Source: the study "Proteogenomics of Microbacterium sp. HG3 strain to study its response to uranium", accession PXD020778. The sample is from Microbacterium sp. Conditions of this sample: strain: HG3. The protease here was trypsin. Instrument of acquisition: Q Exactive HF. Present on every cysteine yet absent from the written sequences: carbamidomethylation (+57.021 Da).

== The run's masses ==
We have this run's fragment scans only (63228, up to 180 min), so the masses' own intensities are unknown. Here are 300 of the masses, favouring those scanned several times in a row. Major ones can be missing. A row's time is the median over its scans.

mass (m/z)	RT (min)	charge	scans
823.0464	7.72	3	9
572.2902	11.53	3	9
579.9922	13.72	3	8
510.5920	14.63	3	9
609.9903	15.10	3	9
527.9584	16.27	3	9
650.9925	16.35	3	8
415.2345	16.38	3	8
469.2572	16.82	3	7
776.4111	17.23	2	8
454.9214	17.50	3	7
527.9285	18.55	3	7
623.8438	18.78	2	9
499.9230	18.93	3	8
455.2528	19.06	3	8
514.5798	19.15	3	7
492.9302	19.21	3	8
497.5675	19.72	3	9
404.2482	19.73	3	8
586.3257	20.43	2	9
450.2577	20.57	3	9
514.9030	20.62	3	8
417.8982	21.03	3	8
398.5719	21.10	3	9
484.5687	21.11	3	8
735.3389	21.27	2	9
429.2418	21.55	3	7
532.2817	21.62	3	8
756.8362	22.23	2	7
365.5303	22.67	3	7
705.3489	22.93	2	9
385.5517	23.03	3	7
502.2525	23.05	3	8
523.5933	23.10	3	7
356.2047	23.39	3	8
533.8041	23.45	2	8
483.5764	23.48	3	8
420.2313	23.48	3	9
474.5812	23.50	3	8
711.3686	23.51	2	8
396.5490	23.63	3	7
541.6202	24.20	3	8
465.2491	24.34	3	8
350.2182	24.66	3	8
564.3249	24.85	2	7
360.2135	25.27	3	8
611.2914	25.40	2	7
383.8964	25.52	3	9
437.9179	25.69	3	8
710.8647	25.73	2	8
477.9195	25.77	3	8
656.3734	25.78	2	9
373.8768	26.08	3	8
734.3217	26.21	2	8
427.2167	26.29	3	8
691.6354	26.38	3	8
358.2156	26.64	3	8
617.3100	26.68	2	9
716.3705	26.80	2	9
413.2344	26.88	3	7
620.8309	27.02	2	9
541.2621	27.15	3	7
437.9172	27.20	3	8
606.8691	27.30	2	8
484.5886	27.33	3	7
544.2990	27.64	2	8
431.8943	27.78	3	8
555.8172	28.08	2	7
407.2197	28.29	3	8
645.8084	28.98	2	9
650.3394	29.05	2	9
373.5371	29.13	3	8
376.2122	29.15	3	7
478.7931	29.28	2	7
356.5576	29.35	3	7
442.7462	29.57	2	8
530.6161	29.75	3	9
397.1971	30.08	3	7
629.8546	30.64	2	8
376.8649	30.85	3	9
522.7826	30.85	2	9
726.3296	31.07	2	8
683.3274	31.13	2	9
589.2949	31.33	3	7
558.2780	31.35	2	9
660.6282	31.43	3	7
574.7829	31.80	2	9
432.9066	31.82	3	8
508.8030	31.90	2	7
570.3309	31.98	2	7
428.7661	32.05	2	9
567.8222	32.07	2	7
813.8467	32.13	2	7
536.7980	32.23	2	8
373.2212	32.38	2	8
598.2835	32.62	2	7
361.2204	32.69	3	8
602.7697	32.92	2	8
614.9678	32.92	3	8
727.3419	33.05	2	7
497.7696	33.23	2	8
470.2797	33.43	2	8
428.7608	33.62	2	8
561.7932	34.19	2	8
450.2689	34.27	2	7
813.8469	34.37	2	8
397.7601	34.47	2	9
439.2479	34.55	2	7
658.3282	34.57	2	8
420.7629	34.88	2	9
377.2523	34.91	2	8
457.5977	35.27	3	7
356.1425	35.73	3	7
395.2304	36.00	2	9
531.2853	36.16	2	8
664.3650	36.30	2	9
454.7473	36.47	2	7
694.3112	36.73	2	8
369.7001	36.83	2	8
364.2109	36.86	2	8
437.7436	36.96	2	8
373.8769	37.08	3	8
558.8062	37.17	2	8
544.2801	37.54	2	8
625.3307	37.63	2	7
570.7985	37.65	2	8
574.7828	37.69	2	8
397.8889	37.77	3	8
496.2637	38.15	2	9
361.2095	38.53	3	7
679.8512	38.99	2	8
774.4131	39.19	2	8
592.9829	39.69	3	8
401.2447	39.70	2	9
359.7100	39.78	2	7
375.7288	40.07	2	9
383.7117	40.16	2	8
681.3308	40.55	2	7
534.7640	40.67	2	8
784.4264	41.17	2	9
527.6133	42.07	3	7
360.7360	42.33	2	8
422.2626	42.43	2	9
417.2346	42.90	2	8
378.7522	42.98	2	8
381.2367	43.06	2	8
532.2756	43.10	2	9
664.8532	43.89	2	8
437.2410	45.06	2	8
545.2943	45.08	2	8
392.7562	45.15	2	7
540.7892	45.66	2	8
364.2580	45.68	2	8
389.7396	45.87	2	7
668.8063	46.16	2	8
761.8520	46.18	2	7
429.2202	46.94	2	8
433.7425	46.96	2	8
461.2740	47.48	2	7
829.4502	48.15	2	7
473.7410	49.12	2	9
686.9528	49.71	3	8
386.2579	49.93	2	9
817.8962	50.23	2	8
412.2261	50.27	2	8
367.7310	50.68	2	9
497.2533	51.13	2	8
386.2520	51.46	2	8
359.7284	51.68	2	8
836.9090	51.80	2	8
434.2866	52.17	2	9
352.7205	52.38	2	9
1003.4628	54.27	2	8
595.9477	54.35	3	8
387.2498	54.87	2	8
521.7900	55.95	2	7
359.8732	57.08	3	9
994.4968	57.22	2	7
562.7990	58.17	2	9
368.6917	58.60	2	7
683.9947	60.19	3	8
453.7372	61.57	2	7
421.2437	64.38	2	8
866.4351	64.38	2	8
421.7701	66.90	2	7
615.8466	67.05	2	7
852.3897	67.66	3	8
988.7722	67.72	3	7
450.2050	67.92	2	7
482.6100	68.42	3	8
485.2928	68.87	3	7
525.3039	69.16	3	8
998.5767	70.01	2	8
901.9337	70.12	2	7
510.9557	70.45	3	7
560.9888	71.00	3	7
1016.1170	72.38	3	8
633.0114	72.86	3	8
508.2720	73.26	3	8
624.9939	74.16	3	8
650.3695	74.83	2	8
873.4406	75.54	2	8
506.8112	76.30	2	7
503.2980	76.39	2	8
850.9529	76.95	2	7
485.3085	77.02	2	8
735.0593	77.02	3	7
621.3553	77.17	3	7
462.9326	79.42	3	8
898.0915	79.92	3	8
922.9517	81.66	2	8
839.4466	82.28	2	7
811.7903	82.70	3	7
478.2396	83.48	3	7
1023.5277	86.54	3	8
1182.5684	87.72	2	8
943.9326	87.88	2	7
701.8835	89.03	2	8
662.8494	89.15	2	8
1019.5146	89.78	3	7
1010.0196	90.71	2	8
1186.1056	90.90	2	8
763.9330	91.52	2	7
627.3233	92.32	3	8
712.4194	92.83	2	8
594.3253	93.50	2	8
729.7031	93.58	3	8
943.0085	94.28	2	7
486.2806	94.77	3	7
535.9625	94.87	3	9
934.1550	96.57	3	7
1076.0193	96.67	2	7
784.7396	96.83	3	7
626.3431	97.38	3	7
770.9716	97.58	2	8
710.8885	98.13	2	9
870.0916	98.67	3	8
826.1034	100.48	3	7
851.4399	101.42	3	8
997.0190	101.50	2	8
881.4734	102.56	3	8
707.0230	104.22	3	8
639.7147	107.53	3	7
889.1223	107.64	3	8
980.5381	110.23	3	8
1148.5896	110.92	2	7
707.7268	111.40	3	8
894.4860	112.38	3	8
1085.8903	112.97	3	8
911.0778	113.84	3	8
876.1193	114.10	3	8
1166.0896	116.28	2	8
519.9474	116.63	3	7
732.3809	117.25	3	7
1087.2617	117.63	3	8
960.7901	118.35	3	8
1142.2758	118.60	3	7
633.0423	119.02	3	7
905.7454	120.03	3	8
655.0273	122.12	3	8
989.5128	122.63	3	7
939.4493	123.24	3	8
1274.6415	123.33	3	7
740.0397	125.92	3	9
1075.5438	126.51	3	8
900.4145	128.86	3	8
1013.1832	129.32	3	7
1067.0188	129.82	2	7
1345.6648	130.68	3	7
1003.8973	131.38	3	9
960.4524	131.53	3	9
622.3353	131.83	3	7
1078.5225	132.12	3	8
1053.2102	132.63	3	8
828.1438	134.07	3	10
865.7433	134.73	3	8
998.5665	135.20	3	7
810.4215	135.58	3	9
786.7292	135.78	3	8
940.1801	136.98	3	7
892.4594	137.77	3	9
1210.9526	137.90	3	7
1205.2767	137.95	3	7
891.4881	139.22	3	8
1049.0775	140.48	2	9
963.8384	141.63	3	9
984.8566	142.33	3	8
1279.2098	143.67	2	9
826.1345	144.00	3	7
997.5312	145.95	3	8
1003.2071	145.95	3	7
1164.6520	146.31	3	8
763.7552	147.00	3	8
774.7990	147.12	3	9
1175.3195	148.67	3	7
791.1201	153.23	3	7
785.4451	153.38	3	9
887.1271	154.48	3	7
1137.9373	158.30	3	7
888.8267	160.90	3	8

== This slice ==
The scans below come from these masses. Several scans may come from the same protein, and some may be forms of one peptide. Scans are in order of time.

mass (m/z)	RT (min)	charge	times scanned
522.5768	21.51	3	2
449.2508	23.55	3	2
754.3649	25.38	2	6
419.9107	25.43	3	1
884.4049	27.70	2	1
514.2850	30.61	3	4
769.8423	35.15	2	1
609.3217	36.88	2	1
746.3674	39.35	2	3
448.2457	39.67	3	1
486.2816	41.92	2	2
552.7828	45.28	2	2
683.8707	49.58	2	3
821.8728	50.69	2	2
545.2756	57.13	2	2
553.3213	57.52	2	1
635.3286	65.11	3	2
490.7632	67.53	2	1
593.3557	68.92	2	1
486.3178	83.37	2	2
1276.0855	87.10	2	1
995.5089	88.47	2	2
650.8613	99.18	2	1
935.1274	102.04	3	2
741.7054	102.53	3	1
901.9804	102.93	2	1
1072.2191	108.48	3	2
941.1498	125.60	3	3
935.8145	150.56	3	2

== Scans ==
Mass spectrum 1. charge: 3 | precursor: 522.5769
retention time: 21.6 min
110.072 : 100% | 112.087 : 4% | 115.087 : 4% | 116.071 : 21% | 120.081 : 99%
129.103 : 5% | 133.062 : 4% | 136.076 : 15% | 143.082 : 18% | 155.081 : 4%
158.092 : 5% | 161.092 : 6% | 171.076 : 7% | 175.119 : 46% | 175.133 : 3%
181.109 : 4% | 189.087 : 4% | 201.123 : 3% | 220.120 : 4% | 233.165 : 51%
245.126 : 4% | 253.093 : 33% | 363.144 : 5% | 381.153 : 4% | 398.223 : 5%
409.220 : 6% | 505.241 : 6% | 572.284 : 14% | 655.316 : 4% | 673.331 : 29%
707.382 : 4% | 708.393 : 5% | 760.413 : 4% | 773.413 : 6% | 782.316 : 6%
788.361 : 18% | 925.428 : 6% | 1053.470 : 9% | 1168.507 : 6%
Fragment matches: 175.119 y1, 409.220 y3, 572.284 y4, 673.331 y5, 788.361 y6, 925.428 y7, 1053.470 y8, 1168.507 y9, 398.223 b3, 158.092 y1-NH3, 245.126 y2-NH3, 655.316 y5-H2O, 233.165 a2, 253.093 internal-HD, 381.153 internal-HDQ, 110.072 imm(H), 112.087 imm(R-NH3), 120.081 imm(F), 136.076 imm(Y)
Top hit: FIHDQHDTYFSR (99%)
Protein: Alpha/beta hydrolase (NMQ05_09295, A0ACD4B152, Microbacterium maritypicum)

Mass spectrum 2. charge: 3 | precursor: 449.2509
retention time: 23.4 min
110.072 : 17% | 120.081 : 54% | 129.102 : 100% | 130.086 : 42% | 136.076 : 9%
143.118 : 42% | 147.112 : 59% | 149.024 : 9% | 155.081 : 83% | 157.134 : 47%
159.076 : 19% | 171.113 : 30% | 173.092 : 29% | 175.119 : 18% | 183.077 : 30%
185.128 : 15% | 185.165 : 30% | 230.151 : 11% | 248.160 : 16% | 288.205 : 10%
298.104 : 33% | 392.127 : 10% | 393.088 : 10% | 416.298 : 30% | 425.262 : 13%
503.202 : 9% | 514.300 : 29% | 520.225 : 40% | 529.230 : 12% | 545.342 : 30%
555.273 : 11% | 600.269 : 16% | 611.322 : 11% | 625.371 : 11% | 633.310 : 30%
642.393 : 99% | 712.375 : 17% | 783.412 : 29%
Fragment matches: 147.112 y1, 416.298 y3, 545.342 y4, 642.393 y5, 520.225 b4, 633.310 b5, 129.102 y1-H2O, 130.086 y1-NH3, 625.371 y5-NH3, 503.202 b4-NH3
Top hit: KMMEIAPELRK (99%)
Protein: Membrane protein insertase YidC (yidC, A0AAD3ZX60, Microbacterium maritypicum)

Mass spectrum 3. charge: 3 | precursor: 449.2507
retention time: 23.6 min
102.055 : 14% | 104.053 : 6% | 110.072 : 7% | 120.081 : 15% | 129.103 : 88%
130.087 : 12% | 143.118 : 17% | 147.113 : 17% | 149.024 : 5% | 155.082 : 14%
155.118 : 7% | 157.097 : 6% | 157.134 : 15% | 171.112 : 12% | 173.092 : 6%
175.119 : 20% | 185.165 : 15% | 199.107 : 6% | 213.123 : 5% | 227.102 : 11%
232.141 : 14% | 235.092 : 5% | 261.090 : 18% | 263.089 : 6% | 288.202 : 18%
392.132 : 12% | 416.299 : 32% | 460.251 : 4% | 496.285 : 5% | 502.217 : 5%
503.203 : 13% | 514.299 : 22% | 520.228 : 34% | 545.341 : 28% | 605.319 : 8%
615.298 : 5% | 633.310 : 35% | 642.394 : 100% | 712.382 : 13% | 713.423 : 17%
Same precursor as scan 2 and at about the same time. Recurring here: scan 2's b4, b5, y1, y3, y4 and y5.
Fragment matches: 147.113 y1, 416.299 y3, 545.341 y4, 642.394 y5, 520.228 b4, 633.310 b5, 129.103 y1-H2O, 130.087 y1-NH3, 502.217 b4-H2O, 503.203 b4-NH3, 615.298 b5-H2O, 605.319 a5, 199.107 internal-PE-CO, 227.102 internal-PE, 235.092 internal-MM-CO, 261.090 internal-ME, 263.089 internal-MM, 392.132 internal-MME, 496.285 internal-PELR, 102.055 imm(E), 104.053 imm(M)
Top hit: KMMEIAPELRK (99%)
Protein: Membrane protein insertase YidC (yidC, A0AAD3ZX60, Microbacterium maritypicum)

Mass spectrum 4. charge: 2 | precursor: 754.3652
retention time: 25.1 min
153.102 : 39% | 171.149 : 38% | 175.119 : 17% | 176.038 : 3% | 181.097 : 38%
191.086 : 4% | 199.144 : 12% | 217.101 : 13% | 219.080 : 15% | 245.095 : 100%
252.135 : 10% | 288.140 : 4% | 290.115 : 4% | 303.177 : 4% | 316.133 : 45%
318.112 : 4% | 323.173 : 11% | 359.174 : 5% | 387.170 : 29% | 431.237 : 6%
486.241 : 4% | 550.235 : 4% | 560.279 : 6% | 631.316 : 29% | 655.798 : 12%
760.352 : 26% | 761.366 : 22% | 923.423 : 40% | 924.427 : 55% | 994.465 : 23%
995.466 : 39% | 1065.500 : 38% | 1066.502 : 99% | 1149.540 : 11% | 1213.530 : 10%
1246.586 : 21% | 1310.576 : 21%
Fragment matches: 175.119 y1, 303.177 y2, 431.237 y3, 560.279 y4, 631.316 y5, 760.352 y6, 923.423 y7, 994.465 y8, 1065.500 y9, 199.144 b2, 171.149 a2, 290.115 internal-M(ox)AA, 316.133 internal-PM(ox)A, 387.170 internal-PM(ox)AA, 550.235 internal-PM(ox)AAY
Top hit: VVPM(ox)AAYEAEQQR (99%)
Protein: Membrane protein insertase YidC (yidC, A0AAD3ZX60, Microbacterium maritypicum)

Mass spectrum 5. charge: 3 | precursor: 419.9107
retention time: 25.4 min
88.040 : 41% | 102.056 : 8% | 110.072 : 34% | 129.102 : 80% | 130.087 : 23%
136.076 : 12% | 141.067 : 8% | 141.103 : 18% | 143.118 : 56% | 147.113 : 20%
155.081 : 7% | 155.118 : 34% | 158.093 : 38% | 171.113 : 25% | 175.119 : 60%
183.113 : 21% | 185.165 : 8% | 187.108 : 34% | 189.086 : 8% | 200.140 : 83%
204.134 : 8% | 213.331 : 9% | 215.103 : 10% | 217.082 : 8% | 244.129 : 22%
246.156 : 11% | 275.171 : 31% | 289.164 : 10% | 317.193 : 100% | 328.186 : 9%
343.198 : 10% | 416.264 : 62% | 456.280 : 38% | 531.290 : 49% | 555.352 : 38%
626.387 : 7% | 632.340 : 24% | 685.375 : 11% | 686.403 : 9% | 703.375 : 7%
Fragment matches: 175.119 y1, 246.156 y2, 317.193 y3, 416.264 y4, 531.290 y5, 632.340 y6, 703.375 y7, 244.129 b2, 343.198 b3, 456.280 b4, 555.352 b5, 626.387 b6, 158.093 y1-NH3, 143.118 internal-VA-CO, 171.113 internal-VA, 187.108 internal-DV-CO, 189.086 internal-TD-CO, 215.103 internal-DV, 217.082 internal-TD, 328.186 internal-DVL, 88.040 imm(D)
Top hit: KDVLVATDVAAR (99%)

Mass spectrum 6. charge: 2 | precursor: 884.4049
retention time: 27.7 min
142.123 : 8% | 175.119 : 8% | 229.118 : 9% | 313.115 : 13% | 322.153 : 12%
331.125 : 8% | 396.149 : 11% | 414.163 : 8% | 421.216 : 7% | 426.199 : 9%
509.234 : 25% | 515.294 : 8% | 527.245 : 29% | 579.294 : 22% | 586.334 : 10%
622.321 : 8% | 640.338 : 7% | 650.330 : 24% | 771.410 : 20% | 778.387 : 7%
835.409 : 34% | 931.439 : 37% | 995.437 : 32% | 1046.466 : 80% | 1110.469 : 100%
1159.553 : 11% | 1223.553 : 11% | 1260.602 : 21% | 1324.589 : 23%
Fragment matches: 175.119 y1, 322.153 y2, 421.216 y3, 579.294 y5, 650.330 y6, 778.387 y7, 835.409 y8, 995.437 y9, 1110.469 y10, 1223.553 y11, 1324.589 y12, 229.118 b2, 515.294 y5-CH4SO, 586.334 y6-CH4SO, 771.410 y8-CH4SO, 931.439 y9-CH4SO, 1046.466 y10-CH4SO, 1159.553 y11-CH4SO, 1260.602 y12-CH4SO, 426.199 b5-H2O, 527.245 b6-H2O, 640.338 b7-H2O, 331.125 internal-DGGT
Top hit: LDGGTTIDCGQAGTVM(ox)R (99%)

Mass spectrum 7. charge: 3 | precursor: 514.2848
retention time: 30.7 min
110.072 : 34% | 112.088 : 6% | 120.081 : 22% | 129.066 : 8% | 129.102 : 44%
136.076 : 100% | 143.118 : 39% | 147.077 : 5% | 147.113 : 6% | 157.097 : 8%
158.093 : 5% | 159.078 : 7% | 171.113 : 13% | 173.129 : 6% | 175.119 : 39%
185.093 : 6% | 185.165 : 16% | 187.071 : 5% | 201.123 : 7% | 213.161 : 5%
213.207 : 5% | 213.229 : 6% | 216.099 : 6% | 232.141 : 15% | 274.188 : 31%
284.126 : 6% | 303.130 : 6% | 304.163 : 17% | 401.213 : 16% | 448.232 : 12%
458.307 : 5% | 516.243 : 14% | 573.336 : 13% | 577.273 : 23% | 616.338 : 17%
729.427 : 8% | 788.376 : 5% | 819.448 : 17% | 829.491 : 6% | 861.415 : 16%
Fragment matches: none
Top hit: no reliable match

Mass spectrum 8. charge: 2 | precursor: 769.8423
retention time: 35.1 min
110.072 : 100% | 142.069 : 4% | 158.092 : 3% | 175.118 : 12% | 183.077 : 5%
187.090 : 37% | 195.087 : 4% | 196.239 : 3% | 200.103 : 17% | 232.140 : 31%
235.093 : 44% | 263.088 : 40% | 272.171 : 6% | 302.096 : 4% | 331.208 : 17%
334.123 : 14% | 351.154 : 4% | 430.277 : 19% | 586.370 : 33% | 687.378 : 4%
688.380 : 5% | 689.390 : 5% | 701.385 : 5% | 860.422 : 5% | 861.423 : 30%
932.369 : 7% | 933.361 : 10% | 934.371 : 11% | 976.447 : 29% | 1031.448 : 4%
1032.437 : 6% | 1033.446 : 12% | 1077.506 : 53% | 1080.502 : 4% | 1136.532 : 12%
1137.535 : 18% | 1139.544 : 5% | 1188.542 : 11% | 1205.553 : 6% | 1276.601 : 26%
Fragment matches: 175.118 y1, 232.140 y2, 331.208 y3, 430.277 y4, 586.370 y6, 701.385 y7, 861.423 y8, 976.447 y9, 1077.506 y10, 1205.553 y11, 1276.601 y12, 263.088 b2, 334.123 b3, 158.092 y1-NH3, 1188.542 y11-NH3, 235.093 a2, 200.103 internal-AQ
Top hit: MMAQTDCDGVVVGR (99%)
Protein: tRNA-dihydrouridine synthase (MLI01_09050, A0A4Y4B6H6, Microbacterium maritypicum)
Further peaks fit a co-eluting peptide: DGEMVRDEVHGGYGDTSNIPR/3 at m/z 768.68, with 272.171 y2, 302.096 b3, 687.378 y6, 932.369 b8, 1031.448 b9, 1136.532 y11

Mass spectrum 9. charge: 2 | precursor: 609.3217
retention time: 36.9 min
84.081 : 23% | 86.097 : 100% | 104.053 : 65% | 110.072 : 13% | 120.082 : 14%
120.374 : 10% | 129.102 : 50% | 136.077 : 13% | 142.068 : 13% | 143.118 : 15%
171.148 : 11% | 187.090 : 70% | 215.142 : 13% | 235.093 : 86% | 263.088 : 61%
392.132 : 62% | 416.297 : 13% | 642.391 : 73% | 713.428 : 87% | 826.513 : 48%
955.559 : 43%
Against scan 3, the neutral mass is about 128.10 Da lighter. Recurring here: that scan's y3 and y5. Moved by the same mass: that scan's b4 to 392.132 (b3 here).
Fragment matches: 416.297 y3, 642.391 y5, 713.428 y6, 826.513 y7, 955.559 y8, 263.088 b2, 392.132 b3, 129.102 y1-H2O, 235.093 a2, 84.081 imm(K-NH3), 86.097 imm(L/I), 104.053 imm(M)
Top hit: MMEIAPELRK (99%)
Protein: Membrane protein insertase YidC (yidC, A0AAD3ZX60, Microbacterium maritypicum)

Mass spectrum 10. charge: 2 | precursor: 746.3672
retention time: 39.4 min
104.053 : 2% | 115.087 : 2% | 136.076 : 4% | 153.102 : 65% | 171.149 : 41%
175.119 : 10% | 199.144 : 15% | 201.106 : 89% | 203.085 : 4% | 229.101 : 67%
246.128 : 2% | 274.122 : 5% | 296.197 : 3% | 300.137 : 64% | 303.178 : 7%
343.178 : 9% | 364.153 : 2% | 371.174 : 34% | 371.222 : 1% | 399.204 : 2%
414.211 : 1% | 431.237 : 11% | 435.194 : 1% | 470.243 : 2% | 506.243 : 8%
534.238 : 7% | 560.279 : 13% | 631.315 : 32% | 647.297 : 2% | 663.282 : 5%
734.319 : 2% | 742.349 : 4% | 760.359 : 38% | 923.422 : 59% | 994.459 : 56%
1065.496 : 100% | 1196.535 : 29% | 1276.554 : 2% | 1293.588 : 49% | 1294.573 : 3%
Relative to scan 4, the neutral mass is about 16.00 Da lighter. Shared peaks include that scan's y2, y3, y4, y5, y6, y7, y8 and y9.
Fragment matches: 175.119 y1, 303.178 y2, 431.237 y3, 560.279 y4, 631.315 y5, 760.359 y6, 923.422 y7, 994.459 y8, 1065.496 y9, 1196.535 y10, 1293.588 y11, 647.297 y11(2+), 199.144 b2, 296.197 b3, 414.211 y3-NH3, 742.349 y6-H2O, 1276.554 y11-NH3, 171.149 a2, 201.106 internal-PM-CO, 203.085 internal-MA, 229.101 internal-PM, 274.122 internal-MAA, 300.137 internal-PMA, 364.153 internal-AYE, 371.174 internal-PMAA, 399.204 internal-VPMA, 534.238 internal-PMAAY, 663.282 internal-PMAAYE, 104.053 imm(M), 136.076 imm(Y)
Top hit: VVPMAAYEAEQQR (99%)
Protein: Membrane protein insertase YidC (yidC, A0AAD3ZX60, Microbacterium maritypicum)

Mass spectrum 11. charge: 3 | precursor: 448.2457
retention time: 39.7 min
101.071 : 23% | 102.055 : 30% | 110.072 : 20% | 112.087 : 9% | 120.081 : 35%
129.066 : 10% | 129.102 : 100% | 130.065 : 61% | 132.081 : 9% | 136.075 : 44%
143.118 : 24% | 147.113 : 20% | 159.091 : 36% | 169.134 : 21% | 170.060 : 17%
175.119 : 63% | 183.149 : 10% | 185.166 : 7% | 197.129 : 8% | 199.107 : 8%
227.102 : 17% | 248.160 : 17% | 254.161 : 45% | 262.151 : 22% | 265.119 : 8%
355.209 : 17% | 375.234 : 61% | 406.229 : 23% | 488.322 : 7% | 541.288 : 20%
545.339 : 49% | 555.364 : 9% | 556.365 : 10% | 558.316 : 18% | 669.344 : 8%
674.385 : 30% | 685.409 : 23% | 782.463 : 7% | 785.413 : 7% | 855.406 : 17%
Fragment matches: 175.119 y1, 262.151 y2, 375.234 y3, 488.322 y4, 545.339 y5, 674.385 y6, 254.161 b2, 355.209 b3, 541.288 b4, 669.344 b5, 855.406 b7, 785.413 y7-NH3, 101.071 imm(Q), 102.055 imm(E), 112.087 imm(R-NH3), 159.091 imm(W)
Top hit: RPTWQEGILSR (99%)

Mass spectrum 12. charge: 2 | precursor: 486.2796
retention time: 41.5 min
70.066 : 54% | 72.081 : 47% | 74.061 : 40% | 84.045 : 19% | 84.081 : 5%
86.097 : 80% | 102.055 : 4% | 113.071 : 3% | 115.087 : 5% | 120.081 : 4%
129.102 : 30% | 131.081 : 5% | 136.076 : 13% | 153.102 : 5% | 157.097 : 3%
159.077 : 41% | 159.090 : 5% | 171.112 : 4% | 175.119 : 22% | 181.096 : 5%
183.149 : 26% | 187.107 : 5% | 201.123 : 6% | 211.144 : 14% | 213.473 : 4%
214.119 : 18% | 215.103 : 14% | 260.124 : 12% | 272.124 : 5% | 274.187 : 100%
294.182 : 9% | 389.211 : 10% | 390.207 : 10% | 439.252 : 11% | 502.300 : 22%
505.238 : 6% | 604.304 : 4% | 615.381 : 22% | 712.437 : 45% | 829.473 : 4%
Fragment matches: 175.119 y1, 274.187 y2, 389.211 y3, 502.300 y4, 615.381 y5, 712.437 y6, 159.077 b2, 260.124 b3, 74.061 a1, 131.081 a2, 183.149 internal-PL-CO, 187.107 internal-DV-CO, 211.144 internal-PL, 215.103 internal-DV, 439.252 internal-PLID, 70.066 imm(P), 72.081 imm(V), 86.097 imm(L/I)
Top hit: TGTPLIDVR (80%); else SATPLIDVR (20%)
The evidence is split between these peptides.

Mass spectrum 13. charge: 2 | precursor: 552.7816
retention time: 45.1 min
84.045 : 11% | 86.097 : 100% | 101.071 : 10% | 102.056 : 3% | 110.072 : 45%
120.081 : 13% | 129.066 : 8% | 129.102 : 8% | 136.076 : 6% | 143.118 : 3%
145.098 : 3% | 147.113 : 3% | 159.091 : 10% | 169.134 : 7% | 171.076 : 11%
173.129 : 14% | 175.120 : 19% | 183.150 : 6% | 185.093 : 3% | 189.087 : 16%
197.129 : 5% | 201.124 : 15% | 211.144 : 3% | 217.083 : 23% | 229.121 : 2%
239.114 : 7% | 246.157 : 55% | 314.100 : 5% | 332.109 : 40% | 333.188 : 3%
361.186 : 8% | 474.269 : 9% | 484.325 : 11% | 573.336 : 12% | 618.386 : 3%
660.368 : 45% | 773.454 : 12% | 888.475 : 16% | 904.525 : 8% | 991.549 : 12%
Fragment matches: 175.120 y1, 246.157 y2, 361.186 y3, 474.269 y4, 573.336 y5, 660.368 y6, 773.454 y7, 888.475 y8, 217.083 b2, 332.109 b3, 314.100 b3-H2O, 189.087 a2, 173.129 internal-LS-CO, 201.124 internal-LS, 229.121 internal-DL, 86.097 imm(L/I)
Top hit: TDDLSVIDAR (99%)

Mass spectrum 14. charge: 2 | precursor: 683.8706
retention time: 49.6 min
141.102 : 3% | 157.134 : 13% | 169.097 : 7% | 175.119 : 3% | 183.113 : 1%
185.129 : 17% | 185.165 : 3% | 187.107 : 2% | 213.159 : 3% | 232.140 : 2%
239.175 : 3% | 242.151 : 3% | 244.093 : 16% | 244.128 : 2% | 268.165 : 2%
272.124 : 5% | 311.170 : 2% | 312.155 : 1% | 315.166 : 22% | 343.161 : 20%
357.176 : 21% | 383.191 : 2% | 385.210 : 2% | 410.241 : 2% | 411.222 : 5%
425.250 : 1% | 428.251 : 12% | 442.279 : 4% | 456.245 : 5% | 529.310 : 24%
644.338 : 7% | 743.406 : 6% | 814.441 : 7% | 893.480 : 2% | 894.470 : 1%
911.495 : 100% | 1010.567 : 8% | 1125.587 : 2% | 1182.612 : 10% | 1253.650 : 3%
Fragment matches: 175.119 y1, 232.140 y2, 442.279 y4, 529.310 y5, 644.338 y6, 743.406 y7, 814.441 y8, 911.495 y9, 1010.567 y10, 1125.587 y11, 1182.612 y12, 1253.650 y13, 185.129 b2, 242.151 b3, 357.176 b4, 456.245 b5, 425.250 y4-NH3, 893.480 y9-H2O, 894.470 y9-NH3, 157.134 a2, 428.251 a5, 141.102 internal-PA-CO, 169.097 internal-PA, 244.093 internal-AGD, 268.165 internal-VPA, 272.124 internal-GDV, 312.155 internal-DVP, 343.161 internal-AGDV, 383.191 internal-DVPA
Top hit: IAGDVPAVDSPIGR (99%)

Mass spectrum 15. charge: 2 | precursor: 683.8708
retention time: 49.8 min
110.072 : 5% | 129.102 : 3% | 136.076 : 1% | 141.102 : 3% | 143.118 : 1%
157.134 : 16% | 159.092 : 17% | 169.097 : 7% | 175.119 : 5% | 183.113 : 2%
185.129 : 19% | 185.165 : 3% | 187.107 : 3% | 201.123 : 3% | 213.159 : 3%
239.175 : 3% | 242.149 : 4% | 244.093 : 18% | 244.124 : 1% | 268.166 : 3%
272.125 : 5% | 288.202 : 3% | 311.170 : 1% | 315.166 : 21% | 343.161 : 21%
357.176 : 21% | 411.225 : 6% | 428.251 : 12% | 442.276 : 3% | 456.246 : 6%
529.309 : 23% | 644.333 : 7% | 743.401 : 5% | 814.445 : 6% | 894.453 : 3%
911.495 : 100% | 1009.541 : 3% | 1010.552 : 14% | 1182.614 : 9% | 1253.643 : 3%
Same precursor as scan 14 and at about the same time. The peaks in common include scan 14's y5, y6, y7, y8, y9, y10, y12 and y13.
Fragment matches: 175.119 y1, 442.276 y4, 529.309 y5, 644.333 y6, 743.401 y7, 814.445 y8, 911.495 y9, 1010.552 y10, 1182.614 y12, 1253.643 y13, 185.129 b2, 242.149 b3, 357.176 b4, 456.246 b5, 894.453 y9-NH3, 157.134 a2, 428.251 a5, 141.102 internal-PA-CO, 169.097 internal-PA, 244.093 internal-AGD, 268.166 internal-VPA, 272.125 internal-GDV, 343.161 internal-AGDV
Top hit: IAGDVPAVDSPIGR (99%)

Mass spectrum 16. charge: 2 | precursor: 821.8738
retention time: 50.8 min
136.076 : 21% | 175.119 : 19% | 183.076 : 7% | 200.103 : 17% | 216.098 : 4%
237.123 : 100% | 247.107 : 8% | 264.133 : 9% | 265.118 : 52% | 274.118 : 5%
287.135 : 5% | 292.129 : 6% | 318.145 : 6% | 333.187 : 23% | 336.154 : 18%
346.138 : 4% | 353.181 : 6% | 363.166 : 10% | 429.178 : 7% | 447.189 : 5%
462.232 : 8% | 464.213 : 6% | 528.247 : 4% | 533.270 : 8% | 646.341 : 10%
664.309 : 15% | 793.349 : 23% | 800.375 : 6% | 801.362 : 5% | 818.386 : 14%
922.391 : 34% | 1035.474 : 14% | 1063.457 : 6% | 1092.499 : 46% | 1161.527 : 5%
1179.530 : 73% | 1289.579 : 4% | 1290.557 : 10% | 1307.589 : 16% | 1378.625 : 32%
Fragment matches: 175.119 y1, 333.187 y3, 462.232 y4, 533.270 y5, 664.309 y6, 793.349 y7, 922.391 y8, 1035.474 y9, 1092.499 y10, 1179.530 y11, 1307.589 y12, 1378.625 y13, 265.118 b2, 336.154 b3, 464.213 b4, 1161.527 y11-H2O, 1289.579 y12-H2O, 1290.557 y12-NH3, 247.107 b2-H2O, 318.145 b3-H2O, 447.189 b4-NH3, 237.123 a2, 200.103 internal-AQ, 216.098 internal-QS, 287.135 internal-AQS, 363.166 internal-YAQ, 136.076 imm(Y)
Top hit: TYAQSGLEEMAEGTR (99%)
Protein: Ornithine carbamoyltransferase (argF, A0ACD4B9J5, Microbacterium maritypicum)

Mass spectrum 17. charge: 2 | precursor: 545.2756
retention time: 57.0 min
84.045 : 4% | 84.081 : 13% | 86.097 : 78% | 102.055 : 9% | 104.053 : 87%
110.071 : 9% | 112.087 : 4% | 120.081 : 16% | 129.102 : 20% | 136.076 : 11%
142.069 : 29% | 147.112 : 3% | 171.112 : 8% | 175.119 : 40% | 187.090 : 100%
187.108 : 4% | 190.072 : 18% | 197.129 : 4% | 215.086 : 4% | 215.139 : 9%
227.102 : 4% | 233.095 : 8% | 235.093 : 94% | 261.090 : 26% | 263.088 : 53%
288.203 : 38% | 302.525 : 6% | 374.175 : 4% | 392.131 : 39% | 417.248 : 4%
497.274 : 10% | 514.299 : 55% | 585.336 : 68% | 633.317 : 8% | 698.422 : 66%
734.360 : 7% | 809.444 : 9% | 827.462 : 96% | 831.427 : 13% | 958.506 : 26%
Relative to scan 9, this peptide measures about 128.09 Da lighter. The peaks in common include that scan's b2 and b3. Moved by the same mass: scan 9's y3 to 288.203 (y2 here), y5 to 514.299 (y4 here), y6 to 585.336 (y5 here), y7 to 698.422 (y6 here), y8 to 827.462 (y7 here).
Fragment matches: 175.119 y1, 288.203 y2, 417.248 y3, 514.299 y4, 585.336 y5, 698.422 y6, 827.462 y7, 958.506 y8, 263.088 b2, 392.131 b3, 497.274 y4-NH3, 235.093 a2, 227.102 internal-PE, 233.095 internal-ME-CO, 261.090 internal-ME, 374.175 internal-MEI, 84.045 imm(E-H2O), 86.097 imm(L/I), 102.055 imm(E), 104.053 imm(M), 112.087 imm(R-NH3)
Top hit: MMEIAPELR (99%)
Protein: Membrane protein insertase YidC (yidC, A0AAD3ZX60, Microbacterium maritypicum)

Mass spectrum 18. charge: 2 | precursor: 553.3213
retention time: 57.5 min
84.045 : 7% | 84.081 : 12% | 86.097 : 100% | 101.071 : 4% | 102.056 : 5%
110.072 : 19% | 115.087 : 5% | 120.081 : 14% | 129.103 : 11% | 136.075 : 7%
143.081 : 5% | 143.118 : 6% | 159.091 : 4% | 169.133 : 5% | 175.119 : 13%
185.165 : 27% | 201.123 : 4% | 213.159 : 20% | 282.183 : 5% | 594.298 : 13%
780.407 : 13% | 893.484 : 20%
Fragment matches: 175.119 y1, 594.298 y6, 780.407 y8, 893.484 y9, 213.159 b2, 185.165 a2, 201.123 internal-LS, 86.097 imm(L/I), 120.081 imm(F)
Top hit: IVLSVASGGFR (90%)

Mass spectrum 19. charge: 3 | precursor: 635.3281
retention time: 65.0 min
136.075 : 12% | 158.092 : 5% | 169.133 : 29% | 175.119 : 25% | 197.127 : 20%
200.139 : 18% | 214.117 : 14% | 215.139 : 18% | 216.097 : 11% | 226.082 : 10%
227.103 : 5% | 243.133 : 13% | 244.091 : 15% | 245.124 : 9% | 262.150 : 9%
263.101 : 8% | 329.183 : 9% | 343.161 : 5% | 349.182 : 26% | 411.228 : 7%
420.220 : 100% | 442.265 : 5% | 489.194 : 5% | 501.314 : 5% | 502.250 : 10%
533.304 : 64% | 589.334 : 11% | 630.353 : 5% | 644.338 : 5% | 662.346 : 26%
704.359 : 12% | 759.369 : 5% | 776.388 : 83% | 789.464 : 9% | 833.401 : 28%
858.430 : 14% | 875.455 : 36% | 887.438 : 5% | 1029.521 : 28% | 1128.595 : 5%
Fragment matches: 175.119 y1, 262.150 y2, 349.182 y3, 420.220 y4, 533.304 y5, 662.346 y6, 776.388 y7, 875.455 y8, 200.139 b2, 329.183 b3, 442.265 b4, 589.334 b5, 704.359 b6, 833.401 b7, 1029.521 b9, 1128.595 b10, 158.092 y1-NH3, 245.124 y2-NH3, 644.338 y6-H2O, 759.369 y7-NH3, 858.430 y8-NH3, 169.133 internal-PV-CO, 197.127 internal-PV, 214.117 internal-VN, 215.139 internal-EL-CO, 216.097 internal-NE-CO, 226.082 internal-NE-H2O, 227.103 internal-EP, 243.133 internal-EL, 244.091 internal-NE, 263.101 internal-FD, 343.161 internal-VNE, 489.194 internal-FDEP
Top hit: AKELFDEPVVNEIASSR (99%)

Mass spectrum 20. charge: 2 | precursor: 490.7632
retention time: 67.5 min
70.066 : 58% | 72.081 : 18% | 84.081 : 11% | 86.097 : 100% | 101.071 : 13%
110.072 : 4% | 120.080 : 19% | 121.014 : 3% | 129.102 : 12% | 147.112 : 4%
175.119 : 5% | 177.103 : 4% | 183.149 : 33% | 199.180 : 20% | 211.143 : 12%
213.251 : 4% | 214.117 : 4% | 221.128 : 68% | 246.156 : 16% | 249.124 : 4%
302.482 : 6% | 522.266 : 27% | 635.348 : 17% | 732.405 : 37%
Fragment matches: 175.119 y1, 246.156 y2, 522.266 y4, 635.348 y5, 732.405 y6, 249.124 b2, 221.128 a2, 183.149 internal-PL-CO, 211.143 internal-PL, 70.066 imm(P), 86.097 imm(L/I), 120.080 imm(F)
Top hit: TFPLFEAR (99%)

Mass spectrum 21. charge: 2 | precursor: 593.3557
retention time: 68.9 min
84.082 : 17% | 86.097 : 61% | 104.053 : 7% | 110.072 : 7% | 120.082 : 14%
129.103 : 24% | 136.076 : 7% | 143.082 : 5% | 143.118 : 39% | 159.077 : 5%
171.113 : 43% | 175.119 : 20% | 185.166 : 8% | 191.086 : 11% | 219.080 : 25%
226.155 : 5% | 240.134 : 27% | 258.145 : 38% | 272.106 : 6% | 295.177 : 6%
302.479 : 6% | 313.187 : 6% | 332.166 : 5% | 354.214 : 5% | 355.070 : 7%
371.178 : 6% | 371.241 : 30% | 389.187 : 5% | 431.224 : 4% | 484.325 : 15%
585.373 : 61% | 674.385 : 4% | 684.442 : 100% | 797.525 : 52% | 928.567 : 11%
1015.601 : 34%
Fragment matches: 175.119 y1, 371.241 y3, 484.325 y4, 585.373 y5, 684.442 y6, 797.525 y7, 928.567 y8, 1015.601 y9, 171.113 b2, 258.145 b3, 389.187 b4, 354.214 y3-NH3, 240.134 b3-H2O, 371.178 b4-H2O, 143.118 a2, 159.077 internal-AS, 191.086 internal-SM-CO, 219.080 internal-SM, 332.166 internal-SMI, 86.097 imm(L/I), 104.053 imm(M)
Top hit: VASMIVTLPVR (99%)
Protein: Site-2 protease family protein (NMQ05_10645, A0ACD4B264, Microbacterium maritypicum)

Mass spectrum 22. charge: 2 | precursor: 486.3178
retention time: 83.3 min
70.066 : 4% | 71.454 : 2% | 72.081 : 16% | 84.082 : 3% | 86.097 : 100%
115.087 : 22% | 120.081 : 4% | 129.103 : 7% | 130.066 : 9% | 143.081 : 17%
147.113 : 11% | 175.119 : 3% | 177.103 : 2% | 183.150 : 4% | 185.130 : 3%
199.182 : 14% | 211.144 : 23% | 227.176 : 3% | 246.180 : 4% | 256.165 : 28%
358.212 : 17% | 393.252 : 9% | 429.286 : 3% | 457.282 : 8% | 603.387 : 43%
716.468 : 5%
Fragment matches: 147.113 y1, 246.180 y2, 393.252 y3, 603.387 y5, 716.468 y6, 143.081 b2, 256.165 b3, 129.103 y1-H2O, 115.087 a2, 183.150 internal-IP-CO, 185.130 internal-AL, 199.182 internal-LI-CO, 211.144 internal-IP, 227.176 internal-LI, 358.212 internal-PLF, 457.282 internal-PLFV, 70.066 imm(P), 72.081 imm(V), 84.082 imm(K-NH3), 86.097 imm(L/I), 120.081 imm(F)
Top hit: AALIPLFVK (99%)
Protein: Membrane protein insertase YidC (yidC, A0AAD3ZX60, Microbacterium maritypicum)

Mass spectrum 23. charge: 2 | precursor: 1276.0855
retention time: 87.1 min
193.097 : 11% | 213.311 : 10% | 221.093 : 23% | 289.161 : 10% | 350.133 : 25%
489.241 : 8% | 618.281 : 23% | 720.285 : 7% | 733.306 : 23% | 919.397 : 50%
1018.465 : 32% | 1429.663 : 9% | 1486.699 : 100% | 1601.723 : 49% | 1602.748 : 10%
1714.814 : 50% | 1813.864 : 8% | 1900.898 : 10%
Fragment matches: 289.161 y2, 489.241 y4, 618.281 y5, 733.306 y6, 919.397 y7, 1018.465 y8, 1429.663 y12, 1486.699 y13, 1601.723 y14, 1714.814 y15, 1813.864 y16, 1900.898 y17, 221.093 b2, 350.133 b3, 720.285 b7-H2O, 193.097 a2
Top hit: GYEVDSSVIDGPQSVVWDEAENR (99%)
Protein: Ornithine carbamoyltransferase (argF, A0ACD4B9J5, Microbacterium maritypicum)

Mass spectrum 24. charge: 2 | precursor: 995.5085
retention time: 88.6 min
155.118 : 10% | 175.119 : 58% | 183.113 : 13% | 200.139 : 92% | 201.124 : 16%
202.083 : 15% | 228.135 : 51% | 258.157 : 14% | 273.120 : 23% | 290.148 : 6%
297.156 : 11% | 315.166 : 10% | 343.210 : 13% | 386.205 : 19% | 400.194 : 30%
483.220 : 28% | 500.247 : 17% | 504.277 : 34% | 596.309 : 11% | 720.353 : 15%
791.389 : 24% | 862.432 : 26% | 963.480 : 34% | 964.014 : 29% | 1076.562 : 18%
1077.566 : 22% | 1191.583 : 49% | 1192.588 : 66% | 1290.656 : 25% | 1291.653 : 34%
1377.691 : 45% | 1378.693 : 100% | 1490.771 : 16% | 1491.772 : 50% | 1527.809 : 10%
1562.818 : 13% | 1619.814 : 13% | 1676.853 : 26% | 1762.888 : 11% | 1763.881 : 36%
Fragment matches: 175.119 y1, 290.148 y2, 504.277 y4, 720.353 y6, 791.389 y7, 862.432 y8, 963.480 y9, 1076.562 y10, 1191.583 y11, 1290.656 y12, 1377.691 y13, 1490.771 y14, 1762.888 y18, 228.135 b2, 315.166 b3, 500.247 b6, 273.120 y2-NH3, 386.205 y3-NH3, 297.156 b3-H2O, 483.220 b6-NH3, 596.309 b7-NH3, 200.139 a2, 183.113 internal-IS-H2O, 201.124 internal-IS, 202.083 internal-SGG, 1077.566 y10 isotope, 1192.588 y11 isotope, 1291.653 y12 isotope
Top hit: NISGGALSVDLTAATDTLDR (99%)

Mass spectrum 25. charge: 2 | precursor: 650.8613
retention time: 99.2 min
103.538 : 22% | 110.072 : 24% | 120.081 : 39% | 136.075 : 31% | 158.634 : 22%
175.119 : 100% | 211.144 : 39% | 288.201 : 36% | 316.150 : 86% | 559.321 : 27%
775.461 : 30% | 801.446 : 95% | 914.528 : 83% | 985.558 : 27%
Fragment matches: 175.119 y1, 288.201 y2, 559.321 y5, 801.446 y7, 914.528 y8, 985.558 y9, 316.150 b3
Top hit: SDLAIELAEALR (99%)

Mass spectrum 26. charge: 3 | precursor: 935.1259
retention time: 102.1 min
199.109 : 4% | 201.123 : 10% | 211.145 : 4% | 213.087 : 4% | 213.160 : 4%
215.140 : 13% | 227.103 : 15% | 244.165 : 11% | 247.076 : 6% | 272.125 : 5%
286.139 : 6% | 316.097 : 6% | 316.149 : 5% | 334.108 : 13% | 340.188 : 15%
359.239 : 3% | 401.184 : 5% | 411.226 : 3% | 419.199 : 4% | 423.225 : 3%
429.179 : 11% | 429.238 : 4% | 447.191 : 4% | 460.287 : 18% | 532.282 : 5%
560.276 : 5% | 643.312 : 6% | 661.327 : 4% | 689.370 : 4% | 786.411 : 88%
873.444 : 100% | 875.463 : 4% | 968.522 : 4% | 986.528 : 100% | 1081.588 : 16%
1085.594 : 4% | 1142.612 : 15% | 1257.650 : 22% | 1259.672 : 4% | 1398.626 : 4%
Fragment matches: none
Top hit: none found

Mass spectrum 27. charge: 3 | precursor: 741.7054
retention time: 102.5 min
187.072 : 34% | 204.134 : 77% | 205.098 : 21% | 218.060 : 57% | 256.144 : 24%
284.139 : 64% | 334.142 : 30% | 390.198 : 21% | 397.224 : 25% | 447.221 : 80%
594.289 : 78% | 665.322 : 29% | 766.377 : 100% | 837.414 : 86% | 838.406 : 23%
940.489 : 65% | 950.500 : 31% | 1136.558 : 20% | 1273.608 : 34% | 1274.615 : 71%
Fragment matches: 204.134 y2, 390.198 y4, 447.221 y5, 594.289 y6, 665.322 y7, 766.377 y8, 837.414 y9, 950.500 y10, 1136.558 y12, 218.060 b2, 940.489 b8, 1273.608 b11, 187.072 internal-GE, 205.098 internal-FG, 256.144 internal-PW-CO, 284.139 internal-PW, 334.142 internal-FGE, 397.224 internal-PWL
Top hit: GCLGRPWLFGELATAFGGEGK (99%)
Protein: tRNA-dihydrouridine synthase (MLI01_09050, A0A4Y4B6H6, Microbacterium maritypicum)

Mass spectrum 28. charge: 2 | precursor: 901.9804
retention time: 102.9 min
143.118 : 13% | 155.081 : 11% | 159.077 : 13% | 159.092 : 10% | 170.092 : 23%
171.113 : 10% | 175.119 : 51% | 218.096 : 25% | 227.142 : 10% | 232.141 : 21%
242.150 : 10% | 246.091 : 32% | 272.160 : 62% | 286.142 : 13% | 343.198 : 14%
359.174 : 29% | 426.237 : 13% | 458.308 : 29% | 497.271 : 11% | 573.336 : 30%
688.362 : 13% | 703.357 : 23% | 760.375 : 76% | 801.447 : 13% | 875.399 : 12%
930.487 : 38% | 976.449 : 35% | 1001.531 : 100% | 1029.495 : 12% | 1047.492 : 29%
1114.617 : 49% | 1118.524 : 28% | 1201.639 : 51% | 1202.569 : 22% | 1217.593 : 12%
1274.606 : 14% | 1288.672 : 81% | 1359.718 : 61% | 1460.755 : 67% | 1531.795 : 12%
Fragment matches: 175.119 y1, 232.141 y2, 458.308 y4, 573.336 y5, 688.362 y6, 801.447 y7, 930.487 y8, 1001.531 y9, 1114.617 y10, 1201.639 y11, 1288.672 y12, 1359.718 y13, 1460.755 y14, 1531.795 y15, 159.077 b2, 272.160 b3, 343.198 b4, 426.237 b5-H2O, 497.271 b6-H2O, 143.118 internal-GL-CO, 171.113 internal-GL, 242.150 internal-GLA
Top hit: TGLATASSLAEIDDLLGR (99%)
Protein: a variant or close relative of tRNA-dihydrouridine synthase (MLI01_09050, A0A4Y4B6H6, Microbacterium maritypicum)

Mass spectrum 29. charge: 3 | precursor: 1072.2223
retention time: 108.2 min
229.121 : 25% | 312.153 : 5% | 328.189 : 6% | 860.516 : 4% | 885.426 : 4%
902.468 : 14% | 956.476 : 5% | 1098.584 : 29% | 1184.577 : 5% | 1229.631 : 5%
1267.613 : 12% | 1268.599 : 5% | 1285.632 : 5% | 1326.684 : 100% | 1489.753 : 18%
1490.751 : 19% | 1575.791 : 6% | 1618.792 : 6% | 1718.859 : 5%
Fragment matches: 902.468 y8, 1098.584 y10, 1229.631 y11, 1326.684 y12, 1489.753 y13, 1618.792 y14, 229.121 b2, 328.189 b3, 885.426 b9, 956.476 b10, 1184.577 b12, 1285.632 b13, 1267.613 b13-H2O, 1268.599 b13-NH3, 1490.751 y13 isotope
Top hit: VEVGETQAAADITIVVEYPMPVQEVASNVR (90%)

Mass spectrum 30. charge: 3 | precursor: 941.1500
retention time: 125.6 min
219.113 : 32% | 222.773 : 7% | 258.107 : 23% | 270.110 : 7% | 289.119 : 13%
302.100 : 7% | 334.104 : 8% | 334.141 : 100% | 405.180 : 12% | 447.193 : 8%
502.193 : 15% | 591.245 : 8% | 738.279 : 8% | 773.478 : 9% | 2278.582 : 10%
Fragment matches: 773.478 y7, 334.141 b3, 405.180 b4, 591.245 b6, 738.279 b7, 502.193 b5-H2O, 219.113 internal-FA, 447.193 internal-DAM(ox)L
Top hit: GEFADAM(ox)LDEIATALAGAERPFLLAGR (60%); else anything else (40%)

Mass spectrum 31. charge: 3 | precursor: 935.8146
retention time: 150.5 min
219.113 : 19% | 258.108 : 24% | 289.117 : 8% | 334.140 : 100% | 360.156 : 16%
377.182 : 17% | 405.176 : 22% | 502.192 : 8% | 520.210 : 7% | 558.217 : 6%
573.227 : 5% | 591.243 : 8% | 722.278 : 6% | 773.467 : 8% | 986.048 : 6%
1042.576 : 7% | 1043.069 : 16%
Fragment matches: 773.467 y7, 986.048 y19(2+), 1042.576 y20(2+), 334.140 b3, 405.176 b4, 520.210 b5, 591.243 b6, 722.278 b7, 502.192 b5-H2O, 573.227 b6-H2O, 377.182 a4, 219.113 internal-FA, 258.108 internal-ADA, 360.156 internal-MLD
Top hit: GEFADAMLDEIATALAGAERPFLLAGR (90%)

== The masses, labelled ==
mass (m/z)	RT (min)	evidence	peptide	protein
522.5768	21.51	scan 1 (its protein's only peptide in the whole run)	FIHDQHDTYFSR	Alpha/beta hydrolase (A0ACD4B152) (rests on one peptide)
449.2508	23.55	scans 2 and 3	KMMEIAPELRK	yidC
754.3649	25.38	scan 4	VVPM(ox)AAYEAEQQR	yidC
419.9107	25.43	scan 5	KDVLVATDVAAR	-
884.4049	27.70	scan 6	LDGGTTIDCGQAGTVM(ox)R	-
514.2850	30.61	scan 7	no label	-
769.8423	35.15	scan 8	MMAQTDCDGVVVGR	tRNA-dihydrouridine synthase (A0A4Y4B6H6)
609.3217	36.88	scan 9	MMEIAPELRK	yidC
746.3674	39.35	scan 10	VVPMAAYEAEQQR	yidC
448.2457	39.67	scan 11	RPTWQEGILSR	-
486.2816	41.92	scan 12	TGTPLIDVR (uncertain)	-
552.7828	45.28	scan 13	TDDLSVIDAR	-
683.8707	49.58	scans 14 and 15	IAGDVPAVDSPIGR	-
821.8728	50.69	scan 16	TYAQSGLEEMAEGTR	argF
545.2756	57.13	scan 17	MMEIAPELR	yidC
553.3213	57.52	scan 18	IVLSVASGGFR	-
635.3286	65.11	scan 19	AKELFDEPVVNEIASSR	-
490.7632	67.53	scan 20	TFPLFEAR	-
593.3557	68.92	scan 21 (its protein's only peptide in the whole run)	VASMIVTLPVR	Site-2 protease family protein (A0ACD4B264) (rests on one peptide)
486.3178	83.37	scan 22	AALIPLFVK	yidC
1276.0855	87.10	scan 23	GYEVDSSVIDGPQSVVWDEAENR	argF
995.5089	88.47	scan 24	NISGGALSVDLTAATDTLDR	-
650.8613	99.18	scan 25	SDLAIELAEALR	-
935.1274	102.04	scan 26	no label	-
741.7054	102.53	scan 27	GCLGRPWLFGELATAFGGEGK	tRNA-dihydrouridine synthase (A0A4Y4B6H6)
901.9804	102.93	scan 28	TGLATASSLAEIDDLLGR	a variant or close relative of tRNA-dihydrouridine synthase (A0A4Y4B6H6)
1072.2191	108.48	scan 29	VEVGETQAAADITIVVEYPMPVQEVASNVR	-
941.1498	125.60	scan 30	GEFADAM(ox)LDEIATALAGAERPFLLAGR (uncertain)	-
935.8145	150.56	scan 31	GEFADAMLDEIATALAGAERPFLLAGR	-

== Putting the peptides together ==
- Scans 2, 3, 4, 9, 10, 17 and 22: 5 peptides of Membrane protein insertase YidC (yidC, A0AAD3ZX60, Microbacterium maritypicum). These scans cover residues 72-80, 87-97 and 313-325 of its 356 residues.
- Scans 8, 27 and 28: 3 peptides of tRNA-dihydrouridine synthase (MLI01_09050, A0A4Y4B6H6, Microbacterium maritypicum) or of its close relatives.
- Scans 16 and 23: 2 peptides of Ornithine carbamoyltransferase (argF, A0ACD4B9J5, Microbacterium maritypicum). These scans cover residues 102-116 and 270-292 of its 309 residues.